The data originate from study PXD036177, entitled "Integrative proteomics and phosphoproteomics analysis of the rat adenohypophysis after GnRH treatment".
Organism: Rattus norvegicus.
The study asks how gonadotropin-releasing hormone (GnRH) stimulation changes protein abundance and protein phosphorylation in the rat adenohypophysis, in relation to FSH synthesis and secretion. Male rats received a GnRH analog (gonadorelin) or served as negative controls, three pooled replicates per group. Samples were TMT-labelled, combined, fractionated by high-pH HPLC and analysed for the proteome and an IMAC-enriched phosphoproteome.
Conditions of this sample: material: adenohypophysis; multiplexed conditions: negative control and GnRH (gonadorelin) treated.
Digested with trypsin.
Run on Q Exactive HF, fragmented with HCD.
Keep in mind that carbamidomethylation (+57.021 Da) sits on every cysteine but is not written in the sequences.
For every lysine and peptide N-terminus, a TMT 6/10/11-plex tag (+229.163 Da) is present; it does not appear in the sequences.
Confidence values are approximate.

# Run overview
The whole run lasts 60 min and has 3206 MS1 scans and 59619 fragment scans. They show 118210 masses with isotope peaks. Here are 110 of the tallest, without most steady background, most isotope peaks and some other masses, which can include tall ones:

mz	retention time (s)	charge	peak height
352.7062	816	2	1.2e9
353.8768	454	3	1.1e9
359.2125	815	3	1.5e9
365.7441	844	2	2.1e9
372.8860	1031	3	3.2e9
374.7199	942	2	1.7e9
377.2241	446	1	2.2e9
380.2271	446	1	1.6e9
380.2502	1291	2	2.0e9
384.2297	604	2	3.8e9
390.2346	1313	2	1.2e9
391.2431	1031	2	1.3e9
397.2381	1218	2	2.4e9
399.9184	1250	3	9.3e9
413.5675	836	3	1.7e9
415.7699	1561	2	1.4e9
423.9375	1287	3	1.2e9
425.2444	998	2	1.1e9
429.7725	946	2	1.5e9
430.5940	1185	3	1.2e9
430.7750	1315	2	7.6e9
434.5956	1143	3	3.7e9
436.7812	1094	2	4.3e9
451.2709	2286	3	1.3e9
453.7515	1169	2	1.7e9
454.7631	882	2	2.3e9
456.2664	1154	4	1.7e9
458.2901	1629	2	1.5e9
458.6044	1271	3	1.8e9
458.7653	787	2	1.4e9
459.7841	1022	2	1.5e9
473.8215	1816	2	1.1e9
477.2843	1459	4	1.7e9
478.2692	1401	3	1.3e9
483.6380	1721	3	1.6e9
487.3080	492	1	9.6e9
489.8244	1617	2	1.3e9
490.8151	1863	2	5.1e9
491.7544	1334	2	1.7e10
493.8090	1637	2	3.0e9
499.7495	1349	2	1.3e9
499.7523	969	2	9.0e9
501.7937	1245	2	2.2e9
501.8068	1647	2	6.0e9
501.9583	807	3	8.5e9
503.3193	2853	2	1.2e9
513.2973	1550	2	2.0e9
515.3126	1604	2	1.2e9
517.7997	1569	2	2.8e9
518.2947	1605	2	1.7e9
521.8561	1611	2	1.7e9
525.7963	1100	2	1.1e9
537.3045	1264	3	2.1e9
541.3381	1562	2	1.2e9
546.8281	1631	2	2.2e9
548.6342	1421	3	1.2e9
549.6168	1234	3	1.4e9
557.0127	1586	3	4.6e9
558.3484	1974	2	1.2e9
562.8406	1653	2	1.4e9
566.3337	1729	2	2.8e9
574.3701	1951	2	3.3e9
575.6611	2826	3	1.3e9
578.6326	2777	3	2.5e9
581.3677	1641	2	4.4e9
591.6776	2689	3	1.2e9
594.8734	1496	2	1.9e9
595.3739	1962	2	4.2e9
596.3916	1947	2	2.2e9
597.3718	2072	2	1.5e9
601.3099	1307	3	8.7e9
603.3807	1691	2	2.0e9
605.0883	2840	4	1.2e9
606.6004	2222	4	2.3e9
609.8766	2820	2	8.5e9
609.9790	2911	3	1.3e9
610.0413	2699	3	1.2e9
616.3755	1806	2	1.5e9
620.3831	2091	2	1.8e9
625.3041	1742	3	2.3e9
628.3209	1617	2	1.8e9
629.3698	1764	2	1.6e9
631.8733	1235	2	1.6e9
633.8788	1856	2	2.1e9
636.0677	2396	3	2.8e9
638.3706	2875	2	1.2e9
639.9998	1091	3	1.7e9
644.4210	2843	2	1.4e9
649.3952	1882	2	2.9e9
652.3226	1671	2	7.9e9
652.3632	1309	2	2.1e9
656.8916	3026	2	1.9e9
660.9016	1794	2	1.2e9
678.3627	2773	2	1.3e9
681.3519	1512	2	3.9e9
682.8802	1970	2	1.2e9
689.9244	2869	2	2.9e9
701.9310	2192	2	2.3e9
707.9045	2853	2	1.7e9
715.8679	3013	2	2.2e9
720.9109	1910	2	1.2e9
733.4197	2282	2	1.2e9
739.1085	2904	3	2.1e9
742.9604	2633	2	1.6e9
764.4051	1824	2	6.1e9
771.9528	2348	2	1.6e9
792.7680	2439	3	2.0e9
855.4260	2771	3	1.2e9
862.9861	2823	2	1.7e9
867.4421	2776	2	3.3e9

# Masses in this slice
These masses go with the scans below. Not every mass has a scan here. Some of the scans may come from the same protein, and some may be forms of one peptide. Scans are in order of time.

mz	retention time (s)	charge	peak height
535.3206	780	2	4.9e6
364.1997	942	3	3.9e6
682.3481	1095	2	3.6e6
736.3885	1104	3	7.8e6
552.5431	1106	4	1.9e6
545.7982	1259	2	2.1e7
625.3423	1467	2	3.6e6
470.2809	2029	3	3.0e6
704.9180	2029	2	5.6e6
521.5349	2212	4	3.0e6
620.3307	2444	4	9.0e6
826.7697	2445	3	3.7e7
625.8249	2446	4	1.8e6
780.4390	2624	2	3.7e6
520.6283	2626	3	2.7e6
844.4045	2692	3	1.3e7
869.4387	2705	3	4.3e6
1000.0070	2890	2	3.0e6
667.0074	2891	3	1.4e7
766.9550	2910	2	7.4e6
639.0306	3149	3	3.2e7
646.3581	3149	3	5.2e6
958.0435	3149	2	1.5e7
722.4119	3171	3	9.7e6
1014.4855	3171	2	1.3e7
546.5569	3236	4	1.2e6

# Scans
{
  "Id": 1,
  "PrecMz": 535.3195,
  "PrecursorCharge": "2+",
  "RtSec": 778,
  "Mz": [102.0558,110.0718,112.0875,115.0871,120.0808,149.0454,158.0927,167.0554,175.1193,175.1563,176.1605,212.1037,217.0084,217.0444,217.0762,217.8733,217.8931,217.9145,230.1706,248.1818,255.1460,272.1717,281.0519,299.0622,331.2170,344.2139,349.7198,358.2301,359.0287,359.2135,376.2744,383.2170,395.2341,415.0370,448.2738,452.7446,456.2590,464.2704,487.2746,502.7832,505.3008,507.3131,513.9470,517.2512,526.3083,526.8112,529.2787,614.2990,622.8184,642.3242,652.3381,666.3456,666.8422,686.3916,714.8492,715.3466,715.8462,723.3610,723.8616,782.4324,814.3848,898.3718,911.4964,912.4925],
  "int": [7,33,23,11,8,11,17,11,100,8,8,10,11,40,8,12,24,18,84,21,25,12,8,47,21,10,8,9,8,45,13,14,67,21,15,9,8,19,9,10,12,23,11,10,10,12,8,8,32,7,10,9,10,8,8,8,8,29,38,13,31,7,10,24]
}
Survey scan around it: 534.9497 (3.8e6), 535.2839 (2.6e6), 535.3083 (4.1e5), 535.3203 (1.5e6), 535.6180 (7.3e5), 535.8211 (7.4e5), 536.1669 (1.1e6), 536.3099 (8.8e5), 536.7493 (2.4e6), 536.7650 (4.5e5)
Potential peptides: no peptide assigned

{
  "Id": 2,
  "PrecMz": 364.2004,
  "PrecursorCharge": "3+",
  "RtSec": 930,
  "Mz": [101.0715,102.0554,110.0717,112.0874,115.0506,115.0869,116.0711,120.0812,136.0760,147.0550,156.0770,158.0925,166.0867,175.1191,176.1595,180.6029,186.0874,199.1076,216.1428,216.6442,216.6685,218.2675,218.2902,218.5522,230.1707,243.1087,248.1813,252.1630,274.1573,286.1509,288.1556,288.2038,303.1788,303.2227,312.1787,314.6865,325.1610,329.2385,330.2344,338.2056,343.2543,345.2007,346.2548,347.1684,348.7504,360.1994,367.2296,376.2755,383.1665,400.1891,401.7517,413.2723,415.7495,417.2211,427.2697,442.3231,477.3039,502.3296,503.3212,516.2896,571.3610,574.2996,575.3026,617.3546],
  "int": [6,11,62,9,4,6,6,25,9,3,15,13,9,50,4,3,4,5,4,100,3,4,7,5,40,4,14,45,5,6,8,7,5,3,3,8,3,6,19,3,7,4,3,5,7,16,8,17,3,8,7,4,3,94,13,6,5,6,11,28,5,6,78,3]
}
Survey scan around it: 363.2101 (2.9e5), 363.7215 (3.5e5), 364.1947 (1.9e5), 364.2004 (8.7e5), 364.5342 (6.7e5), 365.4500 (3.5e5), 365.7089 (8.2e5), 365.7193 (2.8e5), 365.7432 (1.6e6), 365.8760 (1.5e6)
Potential peptides: {"MVDVGGQR": "probable"}
Ions assigned: 101.0715 [immonium Q], 112.0874 [immonium R-NH3], 158.0925 [y1-NH3+], 175.1191 [y1+], 180.6029 [y3++], 230.1707 [tag ion], 243.1087 [int. GGQ], 286.1509 [y2-NH3+], 303.1788 [y2+], 360.1994 [y3+], 417.2211 [y4+], 516.2896 [y5+], 575.3026 [b3+]

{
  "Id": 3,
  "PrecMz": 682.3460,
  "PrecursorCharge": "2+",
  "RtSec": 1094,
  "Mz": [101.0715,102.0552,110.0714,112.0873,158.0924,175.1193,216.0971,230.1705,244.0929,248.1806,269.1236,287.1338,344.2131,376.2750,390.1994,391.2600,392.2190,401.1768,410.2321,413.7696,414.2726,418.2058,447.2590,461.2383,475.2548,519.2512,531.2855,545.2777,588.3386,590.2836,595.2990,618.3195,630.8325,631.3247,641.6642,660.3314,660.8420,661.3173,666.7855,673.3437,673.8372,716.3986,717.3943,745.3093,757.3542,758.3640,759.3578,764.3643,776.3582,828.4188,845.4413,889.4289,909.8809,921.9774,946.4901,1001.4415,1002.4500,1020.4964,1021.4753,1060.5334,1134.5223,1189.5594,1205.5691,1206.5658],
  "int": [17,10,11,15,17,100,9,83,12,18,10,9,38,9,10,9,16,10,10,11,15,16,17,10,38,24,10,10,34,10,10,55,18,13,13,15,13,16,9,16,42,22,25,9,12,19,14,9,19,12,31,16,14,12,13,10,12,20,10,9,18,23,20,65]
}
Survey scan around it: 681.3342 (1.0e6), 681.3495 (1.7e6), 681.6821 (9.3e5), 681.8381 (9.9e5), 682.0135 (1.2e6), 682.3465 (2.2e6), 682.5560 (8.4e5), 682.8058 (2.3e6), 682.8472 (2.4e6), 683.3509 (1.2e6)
Potential peptides: {"NMIQETNER": "confident"}
Ions assigned: 101.0715 [immonium Q], 102.0552 [immonium E], 112.0873 [immonium R-NH3], 158.0924 [y1-NH3+], 175.1193 [y1+], 216.0971 [int. TN], 230.1705 [tag ion], 244.0929 [int. NE], 287.1338 [y2-NH3+], 344.2131 [b1+], 401.1768 [y3-NH3+], 418.2058 [y3+], 447.2590 [a2+], 475.2548 [b2+], 519.2512 [y4+], 588.3386 [b3+], 673.3437 [p-H2O++], 673.8372 [p-NH3++], 716.3986 [b4+], 776.3582 [y6+], 828.4188 [b5-NH3+], 845.4413 [b5+], 946.4901 [b6+], 1060.5334 [b7+]

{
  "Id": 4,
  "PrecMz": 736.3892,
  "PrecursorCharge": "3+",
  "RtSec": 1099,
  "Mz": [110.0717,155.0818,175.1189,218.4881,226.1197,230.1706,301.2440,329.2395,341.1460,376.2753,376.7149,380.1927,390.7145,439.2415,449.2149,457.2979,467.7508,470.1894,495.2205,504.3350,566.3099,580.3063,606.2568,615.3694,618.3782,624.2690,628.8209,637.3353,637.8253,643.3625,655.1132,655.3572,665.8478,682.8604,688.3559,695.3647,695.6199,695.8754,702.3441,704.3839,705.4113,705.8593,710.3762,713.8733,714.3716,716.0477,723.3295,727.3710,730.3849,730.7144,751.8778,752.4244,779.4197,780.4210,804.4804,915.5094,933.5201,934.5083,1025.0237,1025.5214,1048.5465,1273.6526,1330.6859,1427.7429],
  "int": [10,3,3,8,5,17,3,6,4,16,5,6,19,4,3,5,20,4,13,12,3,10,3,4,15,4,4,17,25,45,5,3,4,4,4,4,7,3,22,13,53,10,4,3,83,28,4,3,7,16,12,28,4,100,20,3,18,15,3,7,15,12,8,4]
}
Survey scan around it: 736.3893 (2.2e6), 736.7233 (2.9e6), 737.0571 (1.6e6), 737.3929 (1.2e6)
Potential peptides: {"VQGEHPGPQDEVSNQK": "confident"}
Ions assigned: 110.0717 [immonium H], 155.0818 [int. PG], 226.1197 [int. PQ], 230.1706 [tag ion], 301.2440 [a1+], 329.2395 [b1+], 341.1460 [int. PQD], 376.2753 [y1+], 380.1927 [int. PGPQ], 390.7145 [b5++], 439.2415 [b6++], 457.2979 [b2+], 467.7508 [b7++], 470.1894 [int. PQDE], 495.2205 [int. PGPQD], 504.3350 [y2+], 580.3063 [b9++], 615.3694 [a4+], 618.3782 [y3+], 628.8209 [b10-H2O++], 637.3353 [y9++], 637.8253 [b10++], 643.3625 [b4+], 665.8478 [y10++], 702.3441 [b11++], 705.4113 [y4+], 705.8593 [y11-NH3++], 714.3716 [y11++], 730.3849 [p-H2O+++], 730.7144 [p-NH3+++], 751.8778 [b12++], 752.4244 [a5+], 780.4210 [b5+], 804.4804 [y5+], 915.5094 [y6-H2O+], 933.5201 [y6+], 1048.5465 [y7+], 1273.6526 [y9+], 1330.6859 [y10+], 1427.7429 [y11+]

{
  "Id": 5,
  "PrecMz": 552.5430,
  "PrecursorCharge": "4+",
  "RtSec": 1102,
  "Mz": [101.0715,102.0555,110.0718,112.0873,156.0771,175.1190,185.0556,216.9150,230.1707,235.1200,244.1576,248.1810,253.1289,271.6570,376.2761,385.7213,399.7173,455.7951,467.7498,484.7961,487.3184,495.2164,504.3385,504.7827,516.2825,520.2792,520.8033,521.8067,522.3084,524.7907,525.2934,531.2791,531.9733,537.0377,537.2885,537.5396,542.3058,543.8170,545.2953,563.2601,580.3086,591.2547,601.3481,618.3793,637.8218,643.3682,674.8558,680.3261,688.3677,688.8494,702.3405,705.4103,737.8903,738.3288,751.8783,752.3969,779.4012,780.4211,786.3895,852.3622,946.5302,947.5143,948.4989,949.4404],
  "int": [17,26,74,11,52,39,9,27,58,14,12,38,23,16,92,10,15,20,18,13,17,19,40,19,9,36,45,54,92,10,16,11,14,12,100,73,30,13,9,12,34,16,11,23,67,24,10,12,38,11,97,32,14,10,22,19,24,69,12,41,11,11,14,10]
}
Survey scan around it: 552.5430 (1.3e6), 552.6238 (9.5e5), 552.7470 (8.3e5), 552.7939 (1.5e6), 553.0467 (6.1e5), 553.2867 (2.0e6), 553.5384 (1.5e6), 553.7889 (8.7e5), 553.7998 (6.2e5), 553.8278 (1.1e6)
The same neutral mass as scan 4, in a different charge state and at about the same time. The peaks in common include scan 4's b9++, b10++, b11++, b12++, y1+, y2+, y3+ and y4+.
Potential peptides: {"VQGEHPGPQDEVSNQK": "confident"}
Ions assigned: 101.0715 [immonium Q], 102.0555 [immonium E], 110.0718 [immonium H], 230.1707 [tag ion], 244.1576 [y2-NH3++], 376.2761 [y1+], 467.7498 [b7++], 504.3385 [y2+], 516.2825 [b8++], 580.3086 [b9++], 601.3481 [y3-NH3+], 618.3793 [y3+], 637.8218 [b10++], 643.3682 [b4+], 702.3405 [b11++], 705.4103 [y4+], 751.8783 [b12++], 780.4211 [b5+], 786.3895 [b13-H2O++]

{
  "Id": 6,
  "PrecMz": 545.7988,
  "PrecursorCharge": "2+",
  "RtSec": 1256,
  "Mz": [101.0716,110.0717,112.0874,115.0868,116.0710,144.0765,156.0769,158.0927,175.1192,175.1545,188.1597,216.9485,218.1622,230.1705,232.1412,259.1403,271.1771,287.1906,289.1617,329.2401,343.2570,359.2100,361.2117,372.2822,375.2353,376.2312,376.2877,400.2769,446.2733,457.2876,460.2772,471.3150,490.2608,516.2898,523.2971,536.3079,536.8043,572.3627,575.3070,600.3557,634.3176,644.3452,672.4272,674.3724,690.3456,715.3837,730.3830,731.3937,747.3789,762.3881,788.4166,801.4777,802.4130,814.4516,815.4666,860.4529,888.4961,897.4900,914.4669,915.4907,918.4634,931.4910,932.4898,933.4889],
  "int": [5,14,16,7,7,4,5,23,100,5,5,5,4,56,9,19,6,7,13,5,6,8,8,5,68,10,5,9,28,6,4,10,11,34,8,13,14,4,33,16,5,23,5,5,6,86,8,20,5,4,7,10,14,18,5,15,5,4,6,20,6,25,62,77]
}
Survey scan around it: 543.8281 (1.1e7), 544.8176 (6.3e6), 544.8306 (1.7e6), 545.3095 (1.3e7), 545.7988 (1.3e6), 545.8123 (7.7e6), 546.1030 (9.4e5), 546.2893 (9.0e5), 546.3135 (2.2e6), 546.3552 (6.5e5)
The same neutral mass as scan 2, at another charge, but 5 min later. Recurring here: that scan's b3+, y1+ and y5+.
Potential peptides: {"MVDVGGQR": "confident"}
Ions assigned: 101.0716 [immonium Q], 112.0874 [immonium R-NH3], 158.0927 [y1-NH3+], 175.1192 [y1+], 230.1705 [tag ion], 361.2117 [b1+], 460.2772 [b2+], 516.2898 [y5+], 575.3070 [b3+], 674.3724 [b4+], 730.3830 [y7+], 731.3937 [b5+], 788.4166 [b6+]

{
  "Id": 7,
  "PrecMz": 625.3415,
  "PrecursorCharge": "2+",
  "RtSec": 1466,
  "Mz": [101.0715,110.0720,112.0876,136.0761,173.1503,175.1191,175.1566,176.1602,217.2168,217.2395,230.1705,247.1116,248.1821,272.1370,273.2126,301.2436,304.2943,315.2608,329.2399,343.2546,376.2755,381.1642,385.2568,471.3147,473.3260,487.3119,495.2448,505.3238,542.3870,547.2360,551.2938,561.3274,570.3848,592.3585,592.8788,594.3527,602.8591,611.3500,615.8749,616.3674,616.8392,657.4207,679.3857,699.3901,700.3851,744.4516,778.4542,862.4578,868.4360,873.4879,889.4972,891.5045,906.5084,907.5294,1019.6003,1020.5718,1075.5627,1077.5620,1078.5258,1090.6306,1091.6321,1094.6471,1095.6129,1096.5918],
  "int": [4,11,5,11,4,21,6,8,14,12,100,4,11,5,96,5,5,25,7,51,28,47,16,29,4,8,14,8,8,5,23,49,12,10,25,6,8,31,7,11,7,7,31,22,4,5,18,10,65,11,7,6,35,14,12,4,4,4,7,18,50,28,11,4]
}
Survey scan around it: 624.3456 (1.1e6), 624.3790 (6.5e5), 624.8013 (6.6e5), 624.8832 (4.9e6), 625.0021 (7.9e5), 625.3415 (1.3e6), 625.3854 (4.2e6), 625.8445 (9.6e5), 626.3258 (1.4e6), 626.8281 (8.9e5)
Potential peptides: {"LGSPDYVNR": "probable"}
Ions assigned: 112.0876 [immonium R-NH3], 136.0761 [immonium Y], 175.1191 [y1+], 230.1705 [tag ion], 272.1370 [y2-NH3+], 315.2608 [a1+], 343.2546 [b1+], 487.3119 [b3+], 551.2938 [y4+], 699.3901 [b5+], 862.4578 [b6+], 1075.5627 [b8+]

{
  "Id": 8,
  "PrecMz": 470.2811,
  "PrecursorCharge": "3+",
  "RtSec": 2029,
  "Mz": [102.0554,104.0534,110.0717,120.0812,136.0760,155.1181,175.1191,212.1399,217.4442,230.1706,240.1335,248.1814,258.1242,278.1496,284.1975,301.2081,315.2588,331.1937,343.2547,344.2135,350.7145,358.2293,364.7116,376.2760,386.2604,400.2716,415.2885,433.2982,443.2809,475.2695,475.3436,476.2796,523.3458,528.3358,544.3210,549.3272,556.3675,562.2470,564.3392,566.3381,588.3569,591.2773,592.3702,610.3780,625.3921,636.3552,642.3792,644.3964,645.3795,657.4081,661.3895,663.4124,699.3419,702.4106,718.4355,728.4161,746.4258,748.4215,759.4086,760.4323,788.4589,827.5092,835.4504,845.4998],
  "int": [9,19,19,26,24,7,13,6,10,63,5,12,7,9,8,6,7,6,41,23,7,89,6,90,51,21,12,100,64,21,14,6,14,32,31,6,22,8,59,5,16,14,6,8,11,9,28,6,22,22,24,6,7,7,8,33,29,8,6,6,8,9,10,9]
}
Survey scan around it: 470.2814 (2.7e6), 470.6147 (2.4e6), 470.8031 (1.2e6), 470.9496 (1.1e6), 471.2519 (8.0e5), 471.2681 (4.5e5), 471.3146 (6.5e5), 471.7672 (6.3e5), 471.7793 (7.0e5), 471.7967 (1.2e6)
Potential peptides: {"SGTIGTVMGK": "confident"}
Ions assigned: 104.0534 [immonium M], 230.1706 [tag ion], 376.2760 [y1+], 415.2885 [y2-H2O+], 433.2982 [y2+], 475.2695 [b3+], 564.3392 [y3+], 588.3569 [b4+], 645.3795 [b5+], 663.4124 [y4+], 718.4355 [a6+], 728.4161 [b6-H2O+], 746.4258 [b6+], 845.4998 [b7+]

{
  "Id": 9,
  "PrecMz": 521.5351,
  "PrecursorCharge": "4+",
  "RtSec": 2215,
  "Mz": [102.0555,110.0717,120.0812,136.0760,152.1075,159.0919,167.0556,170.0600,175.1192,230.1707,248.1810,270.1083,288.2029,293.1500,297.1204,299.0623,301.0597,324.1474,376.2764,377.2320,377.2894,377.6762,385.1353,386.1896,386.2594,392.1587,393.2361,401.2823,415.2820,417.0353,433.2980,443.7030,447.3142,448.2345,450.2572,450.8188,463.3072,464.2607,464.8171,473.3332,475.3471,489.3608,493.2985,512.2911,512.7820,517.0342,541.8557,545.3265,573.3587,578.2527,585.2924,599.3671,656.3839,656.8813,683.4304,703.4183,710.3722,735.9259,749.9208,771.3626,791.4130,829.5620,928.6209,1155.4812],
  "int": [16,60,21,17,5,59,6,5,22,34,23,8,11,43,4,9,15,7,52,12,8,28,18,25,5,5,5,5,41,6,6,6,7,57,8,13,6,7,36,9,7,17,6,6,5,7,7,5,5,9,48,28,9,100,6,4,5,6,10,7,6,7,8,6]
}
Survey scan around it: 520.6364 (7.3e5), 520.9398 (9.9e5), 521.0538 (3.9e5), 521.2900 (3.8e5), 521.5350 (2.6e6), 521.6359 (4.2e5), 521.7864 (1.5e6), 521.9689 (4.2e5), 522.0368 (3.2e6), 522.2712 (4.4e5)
Potential peptides: {"KIEVPGDDWHCLR": "confident"}
Ions assigned: 102.0555 [immonium E], 110.0717 [immonium H], 159.0919 [immonium W], 175.1192 [y1+], 230.1707 [tag ion], 270.1083 [int. PGD], 288.2029 [y2+], 293.1500 [y4++], 324.1474 [int. WH], 377.6762 [y5-NH3++], 385.1353 [int. PGDD], 386.1896 [y5++], 415.2820 [b3++], 443.7030 [y6++], 448.2345 [y3+], 464.8171 [b4++], 517.0342 [p-H2O++++], 541.8557 [b6++], 578.2527 [y9++], 585.2924 [y4+], 599.3671 [b7++], 656.8813 [b8++], 749.9208 [b9++], 829.5620 [b3+], 928.6209 [b4+]

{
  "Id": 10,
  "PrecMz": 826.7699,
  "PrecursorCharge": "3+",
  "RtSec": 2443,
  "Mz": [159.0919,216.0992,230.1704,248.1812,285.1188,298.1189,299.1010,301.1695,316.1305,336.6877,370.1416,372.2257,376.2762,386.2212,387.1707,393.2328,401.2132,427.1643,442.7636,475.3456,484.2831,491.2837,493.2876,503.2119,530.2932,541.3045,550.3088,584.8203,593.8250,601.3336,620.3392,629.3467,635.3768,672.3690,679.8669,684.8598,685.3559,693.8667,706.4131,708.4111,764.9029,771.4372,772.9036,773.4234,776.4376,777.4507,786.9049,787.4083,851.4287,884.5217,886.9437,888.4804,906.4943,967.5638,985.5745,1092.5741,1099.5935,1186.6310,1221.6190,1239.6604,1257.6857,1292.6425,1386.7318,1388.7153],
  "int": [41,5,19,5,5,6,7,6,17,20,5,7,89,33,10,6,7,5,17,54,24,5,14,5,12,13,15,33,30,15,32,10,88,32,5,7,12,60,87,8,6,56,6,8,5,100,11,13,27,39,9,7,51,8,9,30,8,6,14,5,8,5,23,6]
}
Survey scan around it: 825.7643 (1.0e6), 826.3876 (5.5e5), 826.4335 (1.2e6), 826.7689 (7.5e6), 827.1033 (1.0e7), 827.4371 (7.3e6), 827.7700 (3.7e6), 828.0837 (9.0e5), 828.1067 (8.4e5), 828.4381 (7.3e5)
Potential peptides: {"YHAAVLTNSAEWEAACVK": "confident"}
Ions assigned: 159.0919 [immonium W], 216.0992 [int. TN], 230.1704 [tag ion], 298.1189 [int. EW-H2O], 301.1695 [b3++], 316.1305 [int. EW], 336.6877 [b4++], 376.2762 [y1+], 386.2212 [b5++], 393.2328 [b1+], 442.7636 [b6++], 475.3456 [y2+], 484.2831 [b7-H2O++], 493.2876 [b7++], 530.2932 [b2+], 541.3045 [b8-H2O++], 550.3088 [b8++], 584.8203 [b9-H2O++], 593.8250 [b9++], 601.3336 [b3+], 620.3392 [b10-H2O++], 629.3467 [b10++], 635.3768 [y3+], 672.3690 [b4+], 684.8598 [b11-H2O++], 685.3559 [b11-NH3++], 693.8667 [b11++], 706.4131 [y4+], 771.4372 [b5+], 777.4507 [y5+], 786.9049 [b12++], 787.4083 [b12++ iso1], 851.4287 [b13++], 884.5217 [b6+], 886.9437 [b14++], 888.4804 [y6-H2O+], 906.4943 [y6+], 967.5638 [b7-H2O+], 985.5745 [b7+], 1092.5741 [y7+], 1221.6190 [y8+], 1239.6604 [b10-H2O+], 1257.6857 [b10+], 1292.6425 [y9+], 1386.7318 [b11+]

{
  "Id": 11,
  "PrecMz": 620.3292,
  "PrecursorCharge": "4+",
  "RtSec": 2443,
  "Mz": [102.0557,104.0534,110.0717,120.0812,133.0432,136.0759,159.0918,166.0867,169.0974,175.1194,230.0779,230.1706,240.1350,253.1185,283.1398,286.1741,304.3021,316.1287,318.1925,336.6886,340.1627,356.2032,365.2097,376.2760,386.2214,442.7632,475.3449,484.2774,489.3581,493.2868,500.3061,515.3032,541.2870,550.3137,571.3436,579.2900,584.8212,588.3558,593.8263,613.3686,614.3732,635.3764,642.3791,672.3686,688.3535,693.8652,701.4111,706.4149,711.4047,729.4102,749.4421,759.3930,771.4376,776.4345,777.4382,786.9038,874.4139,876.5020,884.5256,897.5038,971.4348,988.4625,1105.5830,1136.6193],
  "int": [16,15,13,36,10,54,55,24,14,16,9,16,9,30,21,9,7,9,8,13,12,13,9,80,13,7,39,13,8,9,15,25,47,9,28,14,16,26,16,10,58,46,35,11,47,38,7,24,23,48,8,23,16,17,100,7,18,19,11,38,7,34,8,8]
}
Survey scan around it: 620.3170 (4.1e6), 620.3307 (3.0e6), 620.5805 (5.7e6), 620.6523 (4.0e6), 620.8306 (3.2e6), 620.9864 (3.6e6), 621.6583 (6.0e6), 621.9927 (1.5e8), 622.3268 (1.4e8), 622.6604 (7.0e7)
The same neutral mass as scan 10, in a different charge state and at about the same time. Recurring here: that scan's b8++, b9++, b11++, b12++, y1+, y2+, y3+ and y4+.
Potential peptides: {"YHAAVLTNSAEWEAACVK": "confident"}
Ions assigned: 102.0557 [immonium E], 110.0717 [immonium H], 133.0432 [immonium C(cam)], 136.0759 [immonium Y], 159.0918 [immonium W], 230.1706 [tag ion], 316.1287 [int. EW], 318.1925 [y3++], 336.6886 [b4++], 376.2760 [y1+], 386.2214 [b5++], 442.7632 [b6++], 475.3449 [y2+], 484.2774 [b7-H2O++], 493.2868 [b7++], 550.3137 [b8++], 584.8212 [b9-H2O++], 593.8263 [b9++], 635.3764 [y3+], 672.3686 [b4+], 693.8652 [b11++], 706.4149 [y4+], 771.4376 [b5+], 786.9038 [b12++], 884.5256 [b6+]

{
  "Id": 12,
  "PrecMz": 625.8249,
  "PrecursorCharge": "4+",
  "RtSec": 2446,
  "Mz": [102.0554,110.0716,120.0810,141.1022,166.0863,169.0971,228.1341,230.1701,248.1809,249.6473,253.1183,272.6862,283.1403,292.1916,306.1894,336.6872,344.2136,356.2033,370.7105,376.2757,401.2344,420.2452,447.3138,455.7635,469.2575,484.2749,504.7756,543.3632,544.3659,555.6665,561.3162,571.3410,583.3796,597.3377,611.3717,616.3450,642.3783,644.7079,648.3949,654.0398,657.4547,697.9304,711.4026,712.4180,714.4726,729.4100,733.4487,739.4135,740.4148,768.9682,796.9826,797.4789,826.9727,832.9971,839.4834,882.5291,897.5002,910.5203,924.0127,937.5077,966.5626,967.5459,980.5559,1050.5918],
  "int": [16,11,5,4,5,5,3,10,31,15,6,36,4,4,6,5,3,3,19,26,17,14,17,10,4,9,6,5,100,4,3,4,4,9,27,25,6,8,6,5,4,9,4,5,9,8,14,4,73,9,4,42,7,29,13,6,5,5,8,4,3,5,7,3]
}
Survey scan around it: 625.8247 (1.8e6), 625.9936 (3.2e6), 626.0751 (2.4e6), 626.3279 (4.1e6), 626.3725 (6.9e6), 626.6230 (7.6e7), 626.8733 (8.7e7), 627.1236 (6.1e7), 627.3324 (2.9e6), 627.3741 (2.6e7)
Potential peptides: {"YHAAVLTNSAEWEAACVK with a sodium ion in place of a proton (+21.982 Da) (unlocalised)": "unlikely"}
Ions assigned: 102.0554 [immonium E], 110.0716 [immonium H], 230.1701 [tag ion], 336.6872 [b4++], 376.2757 [y1+], 484.2749 [b7-H2O++], 967.5459 [b7-H2O+]

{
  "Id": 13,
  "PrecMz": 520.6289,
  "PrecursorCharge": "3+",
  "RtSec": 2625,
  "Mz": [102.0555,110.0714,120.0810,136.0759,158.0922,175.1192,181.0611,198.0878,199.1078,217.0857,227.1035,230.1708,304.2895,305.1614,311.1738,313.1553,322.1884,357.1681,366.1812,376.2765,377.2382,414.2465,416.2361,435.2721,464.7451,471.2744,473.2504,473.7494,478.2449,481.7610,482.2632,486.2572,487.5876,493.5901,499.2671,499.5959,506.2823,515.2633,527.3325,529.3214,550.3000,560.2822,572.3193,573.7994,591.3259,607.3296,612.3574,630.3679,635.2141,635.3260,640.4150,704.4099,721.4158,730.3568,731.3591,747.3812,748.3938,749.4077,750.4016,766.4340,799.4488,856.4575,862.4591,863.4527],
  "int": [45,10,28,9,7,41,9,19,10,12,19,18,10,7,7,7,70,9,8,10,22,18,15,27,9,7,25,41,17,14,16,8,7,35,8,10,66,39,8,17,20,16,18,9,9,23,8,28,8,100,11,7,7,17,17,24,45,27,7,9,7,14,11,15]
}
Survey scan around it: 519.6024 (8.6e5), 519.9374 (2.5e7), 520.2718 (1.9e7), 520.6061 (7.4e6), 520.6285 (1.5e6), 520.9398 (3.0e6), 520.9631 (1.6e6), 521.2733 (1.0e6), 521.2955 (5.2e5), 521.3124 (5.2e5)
Potential peptides: {"GEITPELLGVM(+15.99)R": "probable"}
Ions assigned: 102.0555 [immonium E], 158.0922 [y1-NH3+], 175.1192 [y1+], 230.1708 [tag ion], 414.2465 [y4-CH4SO+], 416.2361 [b2+], 478.2449 [y4+], 527.3325 [y5-CH4SO+], 529.3214 [b3+], 591.3259 [y5+], 612.3574 [b4-H2O+], 630.3679 [b4+], 640.4150 [y6-CH4SO+], 704.4099 [y6+], 856.4575 [b6+]

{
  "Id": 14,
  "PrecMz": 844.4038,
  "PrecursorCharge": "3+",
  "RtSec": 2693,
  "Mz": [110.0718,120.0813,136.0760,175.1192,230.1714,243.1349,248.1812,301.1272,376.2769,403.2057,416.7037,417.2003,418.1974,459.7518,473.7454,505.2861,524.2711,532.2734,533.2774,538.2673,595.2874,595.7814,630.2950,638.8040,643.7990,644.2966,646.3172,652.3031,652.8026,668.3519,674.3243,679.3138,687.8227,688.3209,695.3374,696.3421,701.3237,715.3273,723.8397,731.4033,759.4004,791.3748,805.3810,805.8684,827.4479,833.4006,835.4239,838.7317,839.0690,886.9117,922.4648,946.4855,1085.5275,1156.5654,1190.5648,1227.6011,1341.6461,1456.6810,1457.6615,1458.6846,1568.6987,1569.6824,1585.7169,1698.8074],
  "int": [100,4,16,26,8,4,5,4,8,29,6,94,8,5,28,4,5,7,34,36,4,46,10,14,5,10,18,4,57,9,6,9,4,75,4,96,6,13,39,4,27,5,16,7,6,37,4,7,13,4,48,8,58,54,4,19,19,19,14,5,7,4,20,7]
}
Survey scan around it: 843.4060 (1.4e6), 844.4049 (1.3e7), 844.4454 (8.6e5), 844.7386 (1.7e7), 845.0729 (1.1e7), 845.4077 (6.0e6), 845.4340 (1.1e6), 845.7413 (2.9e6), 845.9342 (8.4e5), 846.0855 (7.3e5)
Potential peptides: {"SSEYHLEDNAAYYLNDLER": "confident"}
Ions assigned: 110.0718 [immonium H], 136.0760 [immonium Y], 175.1192 [y1+], 230.1714 [tag ion], 243.1349 [int. LE], 417.2003 [b5++], 473.7454 [b6++], 505.2861 [a3+], 532.2734 [y4+], 533.2774 [b3+], 538.2673 [b7++], 595.7814 [b8++], 643.7990 [b9-H2O++], 646.3172 [y5+], 652.8026 [b9++], 679.3138 [b10-H2O++], 688.3209 [b10++], 696.3421 [b4+], 715.3273 [b11-NH3++], 723.8397 [b11++], 759.4004 [y6+], 833.4006 [b5+], 838.7317 [p-NH3+++], 839.0690 [p-NH3+++ iso1], 886.9117 [b13++], 922.4648 [y7+], 946.4855 [b6+], 1085.5275 [y8+], 1156.5654 [y9+], 1190.5648 [b8+], 1227.6011 [y10+], 1341.6461 [y11+], 1456.6810 [y12+], 1568.6987 [y13-NH3+], 1585.7169 [y13+], 1698.8074 [y14+]

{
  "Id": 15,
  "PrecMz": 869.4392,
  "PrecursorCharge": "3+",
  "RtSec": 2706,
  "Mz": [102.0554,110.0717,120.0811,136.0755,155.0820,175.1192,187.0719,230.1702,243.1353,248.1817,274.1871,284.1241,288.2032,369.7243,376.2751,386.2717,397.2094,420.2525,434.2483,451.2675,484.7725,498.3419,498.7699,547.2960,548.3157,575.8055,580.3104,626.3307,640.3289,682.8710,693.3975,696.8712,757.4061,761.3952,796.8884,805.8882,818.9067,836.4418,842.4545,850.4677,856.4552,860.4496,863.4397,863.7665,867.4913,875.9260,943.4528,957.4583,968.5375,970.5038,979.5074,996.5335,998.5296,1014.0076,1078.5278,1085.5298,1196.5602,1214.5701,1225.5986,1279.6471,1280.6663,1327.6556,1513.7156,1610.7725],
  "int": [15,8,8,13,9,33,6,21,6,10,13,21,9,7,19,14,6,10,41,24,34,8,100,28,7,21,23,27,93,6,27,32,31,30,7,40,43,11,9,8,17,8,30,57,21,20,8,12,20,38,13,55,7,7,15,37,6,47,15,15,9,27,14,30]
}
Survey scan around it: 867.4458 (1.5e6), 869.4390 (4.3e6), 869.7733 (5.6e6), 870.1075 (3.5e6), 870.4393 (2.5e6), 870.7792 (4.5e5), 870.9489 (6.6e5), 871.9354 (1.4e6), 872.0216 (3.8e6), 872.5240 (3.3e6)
Potential peptides: {"RPSPAEEPGELEDNYLEYLR": "confident"}
Ions assigned: 102.0554 [immonium E], 136.0755 [immonium Y], 155.0820 [int. PG], 175.1192 [y1+], 187.0719 [int. GE], 230.1702 [tag ion], 243.1353 [int. EL], 284.1241 [int. EPG], 288.2032 [y2+], 369.7243 [b5++], 386.2717 [b1+], 397.2094 [int. PGEL], 434.2483 [b6++], 451.2675 [y3+], 498.7699 [b7++], 547.2960 [b8++], 575.8055 [b9++], 580.3104 [y4+], 640.3289 [b10++], 693.3975 [y5+], 696.8712 [b11++], 761.3952 [b12++], 796.8884 [y13-H2O++], 805.8882 [y13++], 818.9067 [b13++], 850.4677 [b6-NH3+], 856.4552 [y6+], 863.4397 [p-H2O+++], 863.7665 [p-NH3+++], 867.4913 [b6+], 875.9260 [b14++], 957.4583 [b15++], 968.5375 [a7+], 970.5038 [y7+], 979.5074 [b7-NH3+], 996.5335 [b7+], 1014.0076 [b16++], 1078.5278 [b17++], 1085.5298 [y8+], 1196.5602 [y9-H2O+], 1214.5701 [y9+], 1279.6471 [b10+], 1327.6556 [y10+], 1513.7156 [y12+], 1610.7725 [y13+]

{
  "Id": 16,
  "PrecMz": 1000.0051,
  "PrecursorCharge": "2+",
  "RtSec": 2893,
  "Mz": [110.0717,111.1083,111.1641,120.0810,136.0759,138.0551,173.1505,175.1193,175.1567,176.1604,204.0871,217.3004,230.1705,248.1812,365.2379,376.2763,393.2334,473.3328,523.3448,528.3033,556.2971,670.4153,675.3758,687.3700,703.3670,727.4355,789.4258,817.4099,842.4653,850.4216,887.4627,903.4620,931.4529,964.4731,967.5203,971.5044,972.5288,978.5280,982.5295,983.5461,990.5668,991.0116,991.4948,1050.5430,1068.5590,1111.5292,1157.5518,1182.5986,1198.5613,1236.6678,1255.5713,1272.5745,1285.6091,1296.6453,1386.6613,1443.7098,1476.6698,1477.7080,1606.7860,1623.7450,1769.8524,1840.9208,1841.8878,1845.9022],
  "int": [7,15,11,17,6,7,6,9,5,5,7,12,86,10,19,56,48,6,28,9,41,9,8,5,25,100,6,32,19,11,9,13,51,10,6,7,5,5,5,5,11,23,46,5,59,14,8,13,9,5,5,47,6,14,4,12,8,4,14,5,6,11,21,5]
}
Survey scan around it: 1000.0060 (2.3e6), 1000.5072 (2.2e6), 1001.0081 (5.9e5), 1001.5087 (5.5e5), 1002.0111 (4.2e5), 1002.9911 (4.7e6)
Potential peptides: {"YYFNNPEDGFFK": "confident"}
Ions assigned: 120.0810 [immonium F], 136.0759 [immonium Y], 230.1705 [tag ion], 365.2379 [a1+], 376.2763 [y1+], 393.2334 [b1+], 523.3448 [y2+], 528.3033 [a2+], 556.2971 [b2+], 670.4153 [y3+], 675.3758 [a3+], 703.3670 [b3+], 727.4355 [y4+], 817.4099 [b4+], 842.4653 [y5+], 903.4620 [a5+], 931.4529 [b5+], 971.5044 [y6+], 991.4948 [p-NH3++], 1050.5430 [y7-H2O+], 1068.5590 [y7+], 1157.5518 [b7+], 1182.5986 [y8+], 1272.5745 [b8+], 1296.6453 [y9+], 1443.7098 [y10+], 1476.6698 [b10+], 1606.7860 [y11+], 1623.7450 [b11+]

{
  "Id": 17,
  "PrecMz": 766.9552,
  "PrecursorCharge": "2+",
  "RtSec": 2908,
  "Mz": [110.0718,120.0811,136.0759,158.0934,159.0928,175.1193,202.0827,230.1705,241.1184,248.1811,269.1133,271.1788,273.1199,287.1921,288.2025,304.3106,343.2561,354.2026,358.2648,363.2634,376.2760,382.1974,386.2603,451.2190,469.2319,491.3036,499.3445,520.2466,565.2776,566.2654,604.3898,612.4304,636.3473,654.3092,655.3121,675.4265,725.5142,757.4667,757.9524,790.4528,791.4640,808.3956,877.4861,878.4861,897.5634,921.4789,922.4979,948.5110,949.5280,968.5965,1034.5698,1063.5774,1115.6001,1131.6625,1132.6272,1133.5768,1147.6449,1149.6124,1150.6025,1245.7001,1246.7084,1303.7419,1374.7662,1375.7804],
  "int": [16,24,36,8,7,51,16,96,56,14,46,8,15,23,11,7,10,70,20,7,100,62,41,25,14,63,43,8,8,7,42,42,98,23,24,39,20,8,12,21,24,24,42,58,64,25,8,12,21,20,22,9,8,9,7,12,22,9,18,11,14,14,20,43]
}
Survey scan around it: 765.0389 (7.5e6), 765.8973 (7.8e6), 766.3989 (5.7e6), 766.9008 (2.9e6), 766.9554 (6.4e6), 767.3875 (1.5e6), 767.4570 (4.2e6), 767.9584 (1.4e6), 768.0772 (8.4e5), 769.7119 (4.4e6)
Potential peptides: {"GVLLLGDAYNLR": "confident"}
Ions assigned: 136.0759 [immonium Y], 158.0934 [y1-NH3+], 175.1193 [y1+], 230.1705 [tag ion], 271.1788 [y2-NH3+], 287.1921 [b1+], 288.2025 [y2+], 358.2648 [a2+], 386.2603 [b2+], 499.3445 [b3+], 612.4304 [b4+], 636.3473 [y5+], 725.5142 [b5+], 757.9524 [p-H2O++], 808.3956 [y7+], 897.5634 [b7+], 921.4789 [y8+], 968.5965 [b8+], 1034.5698 [y9+], 1131.6625 [b9+], 1147.6449 [y10+], 1245.7001 [b10+], 1246.7084 [y11+]

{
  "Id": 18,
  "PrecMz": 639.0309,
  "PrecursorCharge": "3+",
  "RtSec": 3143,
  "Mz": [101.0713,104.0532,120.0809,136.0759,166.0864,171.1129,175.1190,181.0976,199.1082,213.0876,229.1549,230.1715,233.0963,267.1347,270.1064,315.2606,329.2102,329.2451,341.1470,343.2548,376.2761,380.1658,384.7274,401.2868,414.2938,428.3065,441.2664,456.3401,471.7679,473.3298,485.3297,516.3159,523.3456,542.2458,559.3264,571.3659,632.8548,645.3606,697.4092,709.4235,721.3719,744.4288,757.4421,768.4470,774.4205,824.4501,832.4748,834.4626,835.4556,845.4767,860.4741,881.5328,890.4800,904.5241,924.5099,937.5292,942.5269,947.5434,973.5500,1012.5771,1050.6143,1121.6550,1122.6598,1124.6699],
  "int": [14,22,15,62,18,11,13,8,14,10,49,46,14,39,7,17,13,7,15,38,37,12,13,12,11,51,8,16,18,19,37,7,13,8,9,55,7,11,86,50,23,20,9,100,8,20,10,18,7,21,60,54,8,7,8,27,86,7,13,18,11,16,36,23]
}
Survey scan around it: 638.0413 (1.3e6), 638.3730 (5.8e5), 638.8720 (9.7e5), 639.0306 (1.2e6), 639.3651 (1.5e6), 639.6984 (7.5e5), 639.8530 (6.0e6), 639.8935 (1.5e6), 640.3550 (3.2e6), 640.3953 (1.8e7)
Potential peptides: {"IAAPDYIPTVEDILR": "confident"}
Ions assigned: 136.0759 [immonium Y], 175.1190 [y1+], 230.1715 [tag ion], 315.2606 [a1+], 343.2548 [b1+], 401.2868 [y3+], 414.2938 [b2+], 471.7679 [y8++], 485.3297 [b3+], 516.3159 [y4+], 542.2458 [int. PTVED], 645.3606 [y5+], 697.4092 [b5+], 744.4288 [y6+], 832.4748 [a6+], 845.4767 [y7+], 860.4741 [b6+], 924.5099 [y8-H2O+], 942.5269 [y8+], 973.5500 [b7+]

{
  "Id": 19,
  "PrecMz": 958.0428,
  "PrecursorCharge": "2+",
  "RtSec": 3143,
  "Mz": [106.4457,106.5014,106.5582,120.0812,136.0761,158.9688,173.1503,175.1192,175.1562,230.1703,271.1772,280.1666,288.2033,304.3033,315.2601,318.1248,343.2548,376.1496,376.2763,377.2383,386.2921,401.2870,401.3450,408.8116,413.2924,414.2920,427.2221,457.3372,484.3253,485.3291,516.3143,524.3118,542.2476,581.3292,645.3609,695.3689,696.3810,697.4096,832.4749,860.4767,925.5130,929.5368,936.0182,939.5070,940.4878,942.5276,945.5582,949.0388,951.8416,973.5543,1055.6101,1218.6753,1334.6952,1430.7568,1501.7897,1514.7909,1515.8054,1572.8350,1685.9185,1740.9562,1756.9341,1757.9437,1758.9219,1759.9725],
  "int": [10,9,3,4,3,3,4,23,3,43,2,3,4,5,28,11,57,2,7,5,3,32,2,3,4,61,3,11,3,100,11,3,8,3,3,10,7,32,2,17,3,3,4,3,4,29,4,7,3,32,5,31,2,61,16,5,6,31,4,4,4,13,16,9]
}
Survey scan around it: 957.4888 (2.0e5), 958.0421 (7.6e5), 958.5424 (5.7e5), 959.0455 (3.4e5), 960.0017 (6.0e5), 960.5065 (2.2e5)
Same neutral mass as scan 18, at another charge and at about the same time. Recurring here: scan 18's b5+, b6+, b7+, y1+, y3+, y4+, y5+ and y8+.
Potential peptides: {"IAAPDYIPTVEDILR": "confident"}
Ions assigned: 136.0761 [immonium Y], 175.1192 [y1+], 230.1703 [tag ion], 271.1772 [y2-NH3+], 288.2033 [y2+], 315.2601 [a1+], 343.2548 [b1+], 376.1496 [int. PDY], 401.2870 [y3+], 414.2920 [b2+], 427.2221 [int. PTVE], 457.3372 [a3+], 485.3291 [b3+], 516.3143 [y4+], 542.2476 [int. PTVED], 645.3609 [y5+], 697.4096 [b5+], 832.4749 [a6+], 860.4767 [b6+], 942.5276 [y8+], 945.5582 [a7+], 949.0388 [p-H2O++], 973.5543 [b7+], 1055.6101 [y9+], 1218.6753 [y10+], 1430.7568 [y12+], 1501.7897 [y13+], 1514.7909 [b12+], 1515.8054 [b12+ iso1], 1572.8350 [y14+], 1740.9562 [b14+]

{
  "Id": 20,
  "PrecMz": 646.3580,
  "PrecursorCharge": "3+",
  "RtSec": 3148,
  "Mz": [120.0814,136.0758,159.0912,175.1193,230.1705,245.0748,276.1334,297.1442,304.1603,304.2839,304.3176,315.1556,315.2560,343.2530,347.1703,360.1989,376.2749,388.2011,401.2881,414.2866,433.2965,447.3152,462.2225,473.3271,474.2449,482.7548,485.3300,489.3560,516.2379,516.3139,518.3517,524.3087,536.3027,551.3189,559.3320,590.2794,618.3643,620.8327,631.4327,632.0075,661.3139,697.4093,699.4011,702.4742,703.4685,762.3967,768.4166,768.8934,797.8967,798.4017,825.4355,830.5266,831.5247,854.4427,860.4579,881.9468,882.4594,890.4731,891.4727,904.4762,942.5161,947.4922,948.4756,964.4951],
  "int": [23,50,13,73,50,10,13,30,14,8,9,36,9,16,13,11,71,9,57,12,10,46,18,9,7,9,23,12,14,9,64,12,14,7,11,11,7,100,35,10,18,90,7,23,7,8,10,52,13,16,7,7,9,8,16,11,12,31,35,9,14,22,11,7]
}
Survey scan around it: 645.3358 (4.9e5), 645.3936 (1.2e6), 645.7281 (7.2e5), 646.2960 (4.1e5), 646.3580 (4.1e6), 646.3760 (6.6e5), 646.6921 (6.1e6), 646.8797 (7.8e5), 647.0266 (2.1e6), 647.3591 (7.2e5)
Relative to scan 19, this peptide measures about 21.98 Da heavier. Recurring here: that scan's b1+, b2+, b3+, b5+, b6+, y1+, y3+ and y4+. Moved by the same mass: scan 19's y8+ to 964.4951.
Potential peptides: {"IAAPDYIPTVEDILR with a sodium ion in place of a proton (+21.982 Da) (unlocalised)": "probable"}
Ions assigned: 136.0758 [immonium Y], 175.1193 [y1+], 230.1705 [tag ion], 315.2560 [a1+], 343.2530 [b1+], 401.2881 [y3+], 414.2866 [b2+], 474.2449 [y8-NH3++], 482.7548 [y8++], 485.3300 [b3+], 516.3139 [y4+], 620.8327 [y10++], 697.4093 [b5+], 762.3967 [y13++], 797.8967 [y14++], 798.4017 [y14++ iso1], 860.4579 [b6+], 947.4922 [y8-NH3+], 964.4951 [y8+]

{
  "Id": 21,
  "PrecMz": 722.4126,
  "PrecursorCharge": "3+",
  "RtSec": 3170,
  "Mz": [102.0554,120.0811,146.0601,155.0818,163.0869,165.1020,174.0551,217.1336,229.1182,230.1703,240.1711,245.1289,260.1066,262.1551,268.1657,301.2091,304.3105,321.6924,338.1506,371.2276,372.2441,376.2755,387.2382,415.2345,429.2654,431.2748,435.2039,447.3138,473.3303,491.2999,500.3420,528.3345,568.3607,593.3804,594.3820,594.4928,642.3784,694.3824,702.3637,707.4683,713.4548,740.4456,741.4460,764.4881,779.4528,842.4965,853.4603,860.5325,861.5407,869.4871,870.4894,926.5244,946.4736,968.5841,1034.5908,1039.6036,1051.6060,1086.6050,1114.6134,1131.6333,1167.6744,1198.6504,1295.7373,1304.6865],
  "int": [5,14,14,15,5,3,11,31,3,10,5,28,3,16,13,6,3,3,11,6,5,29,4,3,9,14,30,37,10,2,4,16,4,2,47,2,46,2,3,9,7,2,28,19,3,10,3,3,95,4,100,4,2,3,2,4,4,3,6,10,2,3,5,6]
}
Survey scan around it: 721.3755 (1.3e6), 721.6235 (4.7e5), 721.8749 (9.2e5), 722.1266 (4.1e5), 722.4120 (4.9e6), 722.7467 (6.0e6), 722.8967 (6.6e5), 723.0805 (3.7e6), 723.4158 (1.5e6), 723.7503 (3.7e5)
Potential peptides: {"AAGVNVEPFW(+3.99)PGLFAK": "probable"}
Ions assigned: 102.0554 [immonium E], 120.0811 [immonium F], 155.0818 [int. PG], 217.1336 [int. PF-CO], 229.1182 [int. VE], 230.1703 [tag ion], 245.1289 [int. PF], 268.1657 [int. PGL], 301.2091 [b1+], 338.1506 [int. FW(+3.99)], 372.2441 [b2+], 376.2755 [y1+], 415.2345 [int. PGLF], 429.2654 [b3+], 431.2748 [y6++], 435.2039 [int. PFW(+3.99)], 447.3138 [y2+], 500.3420 [a4+], 528.3345 [b4+], 594.3820 [y3+], 642.3784 [b5+], 702.3637 [int. PFW(+3.99)PGL], 707.4683 [y4+], 713.4548 [a6+], 741.4460 [b6+], 764.4881 [y5+], 842.4965 [a7+], 853.4603 [b7-NH3+], 861.5407 [y6+], 870.4894 [b7+], 1034.5908 [y7-NH3+], 1051.6060 [y7+], 1114.6134 [b9+], 1295.7373 [y9+], 1304.6865 [b10+]

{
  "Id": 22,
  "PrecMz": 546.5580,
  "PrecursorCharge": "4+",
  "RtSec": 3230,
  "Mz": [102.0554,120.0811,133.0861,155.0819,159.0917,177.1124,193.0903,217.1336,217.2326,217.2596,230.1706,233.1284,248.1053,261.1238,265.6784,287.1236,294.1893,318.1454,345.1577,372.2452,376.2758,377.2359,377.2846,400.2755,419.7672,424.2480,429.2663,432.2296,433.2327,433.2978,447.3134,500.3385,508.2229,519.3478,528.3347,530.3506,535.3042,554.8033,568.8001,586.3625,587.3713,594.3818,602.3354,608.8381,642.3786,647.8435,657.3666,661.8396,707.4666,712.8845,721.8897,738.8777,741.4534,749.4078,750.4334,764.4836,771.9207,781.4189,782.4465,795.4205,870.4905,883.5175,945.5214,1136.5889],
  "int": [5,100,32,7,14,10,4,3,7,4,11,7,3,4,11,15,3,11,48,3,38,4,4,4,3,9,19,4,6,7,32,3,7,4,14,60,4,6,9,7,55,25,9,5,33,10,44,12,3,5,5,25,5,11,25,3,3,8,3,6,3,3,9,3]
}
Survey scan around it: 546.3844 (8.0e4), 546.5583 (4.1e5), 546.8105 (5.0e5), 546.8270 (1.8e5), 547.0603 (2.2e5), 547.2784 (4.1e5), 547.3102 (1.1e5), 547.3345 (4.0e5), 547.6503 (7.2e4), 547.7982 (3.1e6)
Potential peptides: unidentified

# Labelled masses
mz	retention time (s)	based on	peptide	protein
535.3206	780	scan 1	unassigned	-
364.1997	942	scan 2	MVDVGGQR	Gnaz (or a close relative)
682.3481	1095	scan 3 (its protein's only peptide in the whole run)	NMIQETNER	Bloc1s5 (rests on one peptide)
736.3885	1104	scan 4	VQGEHPGPQDEVSNQK	Gsdme
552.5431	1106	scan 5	VQGEHPGPQDEVSNQK	Gsdme
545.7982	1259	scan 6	MVDVGGQR	Gnaz (or a close relative)
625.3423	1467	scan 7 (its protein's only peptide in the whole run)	LGSPDYVNR	Pfkfb4 (rests on one peptide)
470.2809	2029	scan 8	SGTIGTVMGK	Gsdme
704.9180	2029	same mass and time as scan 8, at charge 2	SGTIGTVMGK	Gsdme
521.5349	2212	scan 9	KIEVPGDDWHCLR	Fhip1b
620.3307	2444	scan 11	YHAAVLTNSAEWEAACVK	Npepl1
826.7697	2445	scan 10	YHAAVLTNSAEWEAACVK	Npepl1
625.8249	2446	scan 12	YHAAVLTNSAEWEAACVK with a sodium ion in place of a proton (+21.982 Da); the site is not settled (only a guess)	Npepl1, if the peptide is right
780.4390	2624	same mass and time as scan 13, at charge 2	GEITPELLGVM(+15.99)R	Gnaz
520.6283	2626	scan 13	GEITPELLGVM(+15.99)R	Gnaz
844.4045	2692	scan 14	SSEYHLEDNAAYYLNDLER	Gnaz
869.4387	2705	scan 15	RPSPAEEPGELEDNYLEYLR	Fhip1b
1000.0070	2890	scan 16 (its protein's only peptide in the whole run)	YYFNNPEDGFFK	Emc3 (rests on one peptide)
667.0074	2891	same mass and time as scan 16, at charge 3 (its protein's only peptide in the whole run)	YYFNNPEDGFFK	Emc3 (rests on one peptide)
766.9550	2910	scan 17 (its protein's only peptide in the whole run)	GVLLLGDAYNLR	Sqle (rests on one peptide)
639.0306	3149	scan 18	IAAPDYIPTVEDILR	Gnaz
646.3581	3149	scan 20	IAAPDYIPTVEDILR and a sodium ion in place of a proton (+21.982 Da), position not fixed by the fragments	Gnaz
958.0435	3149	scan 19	IAAPDYIPTVEDILR	Gnaz
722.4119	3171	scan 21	AAGVNVEPFW(+3.99)PGLFAK	Rplp1
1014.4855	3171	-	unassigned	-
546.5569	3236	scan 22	unassigned	-

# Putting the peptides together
- Scans 2, 6, 13, 14, 18, 19 and 20: 4 peptides of Guanine nucleotide-binding protein G(z) subunit alpha (Gnaz, P19627). These scans cover residues 118-129, 144-177 and 199-206 of its 355 residues. 1 of the peptides could also come from a close relative.
- Scans 4, 5 and 8: 2 peptides of Gasdermin E (Gsdme, F1MAG0). These scans cover residues 89-98 and 369-384 of its 513 residues.
- Scans 9 and 15: 2 peptides of FHF complex subunit HOOK-interacting protein 1B (Fhip1b, A0ABK0LEE8). These scans cover residues 275-287 and 551-570 of its 1001 residues.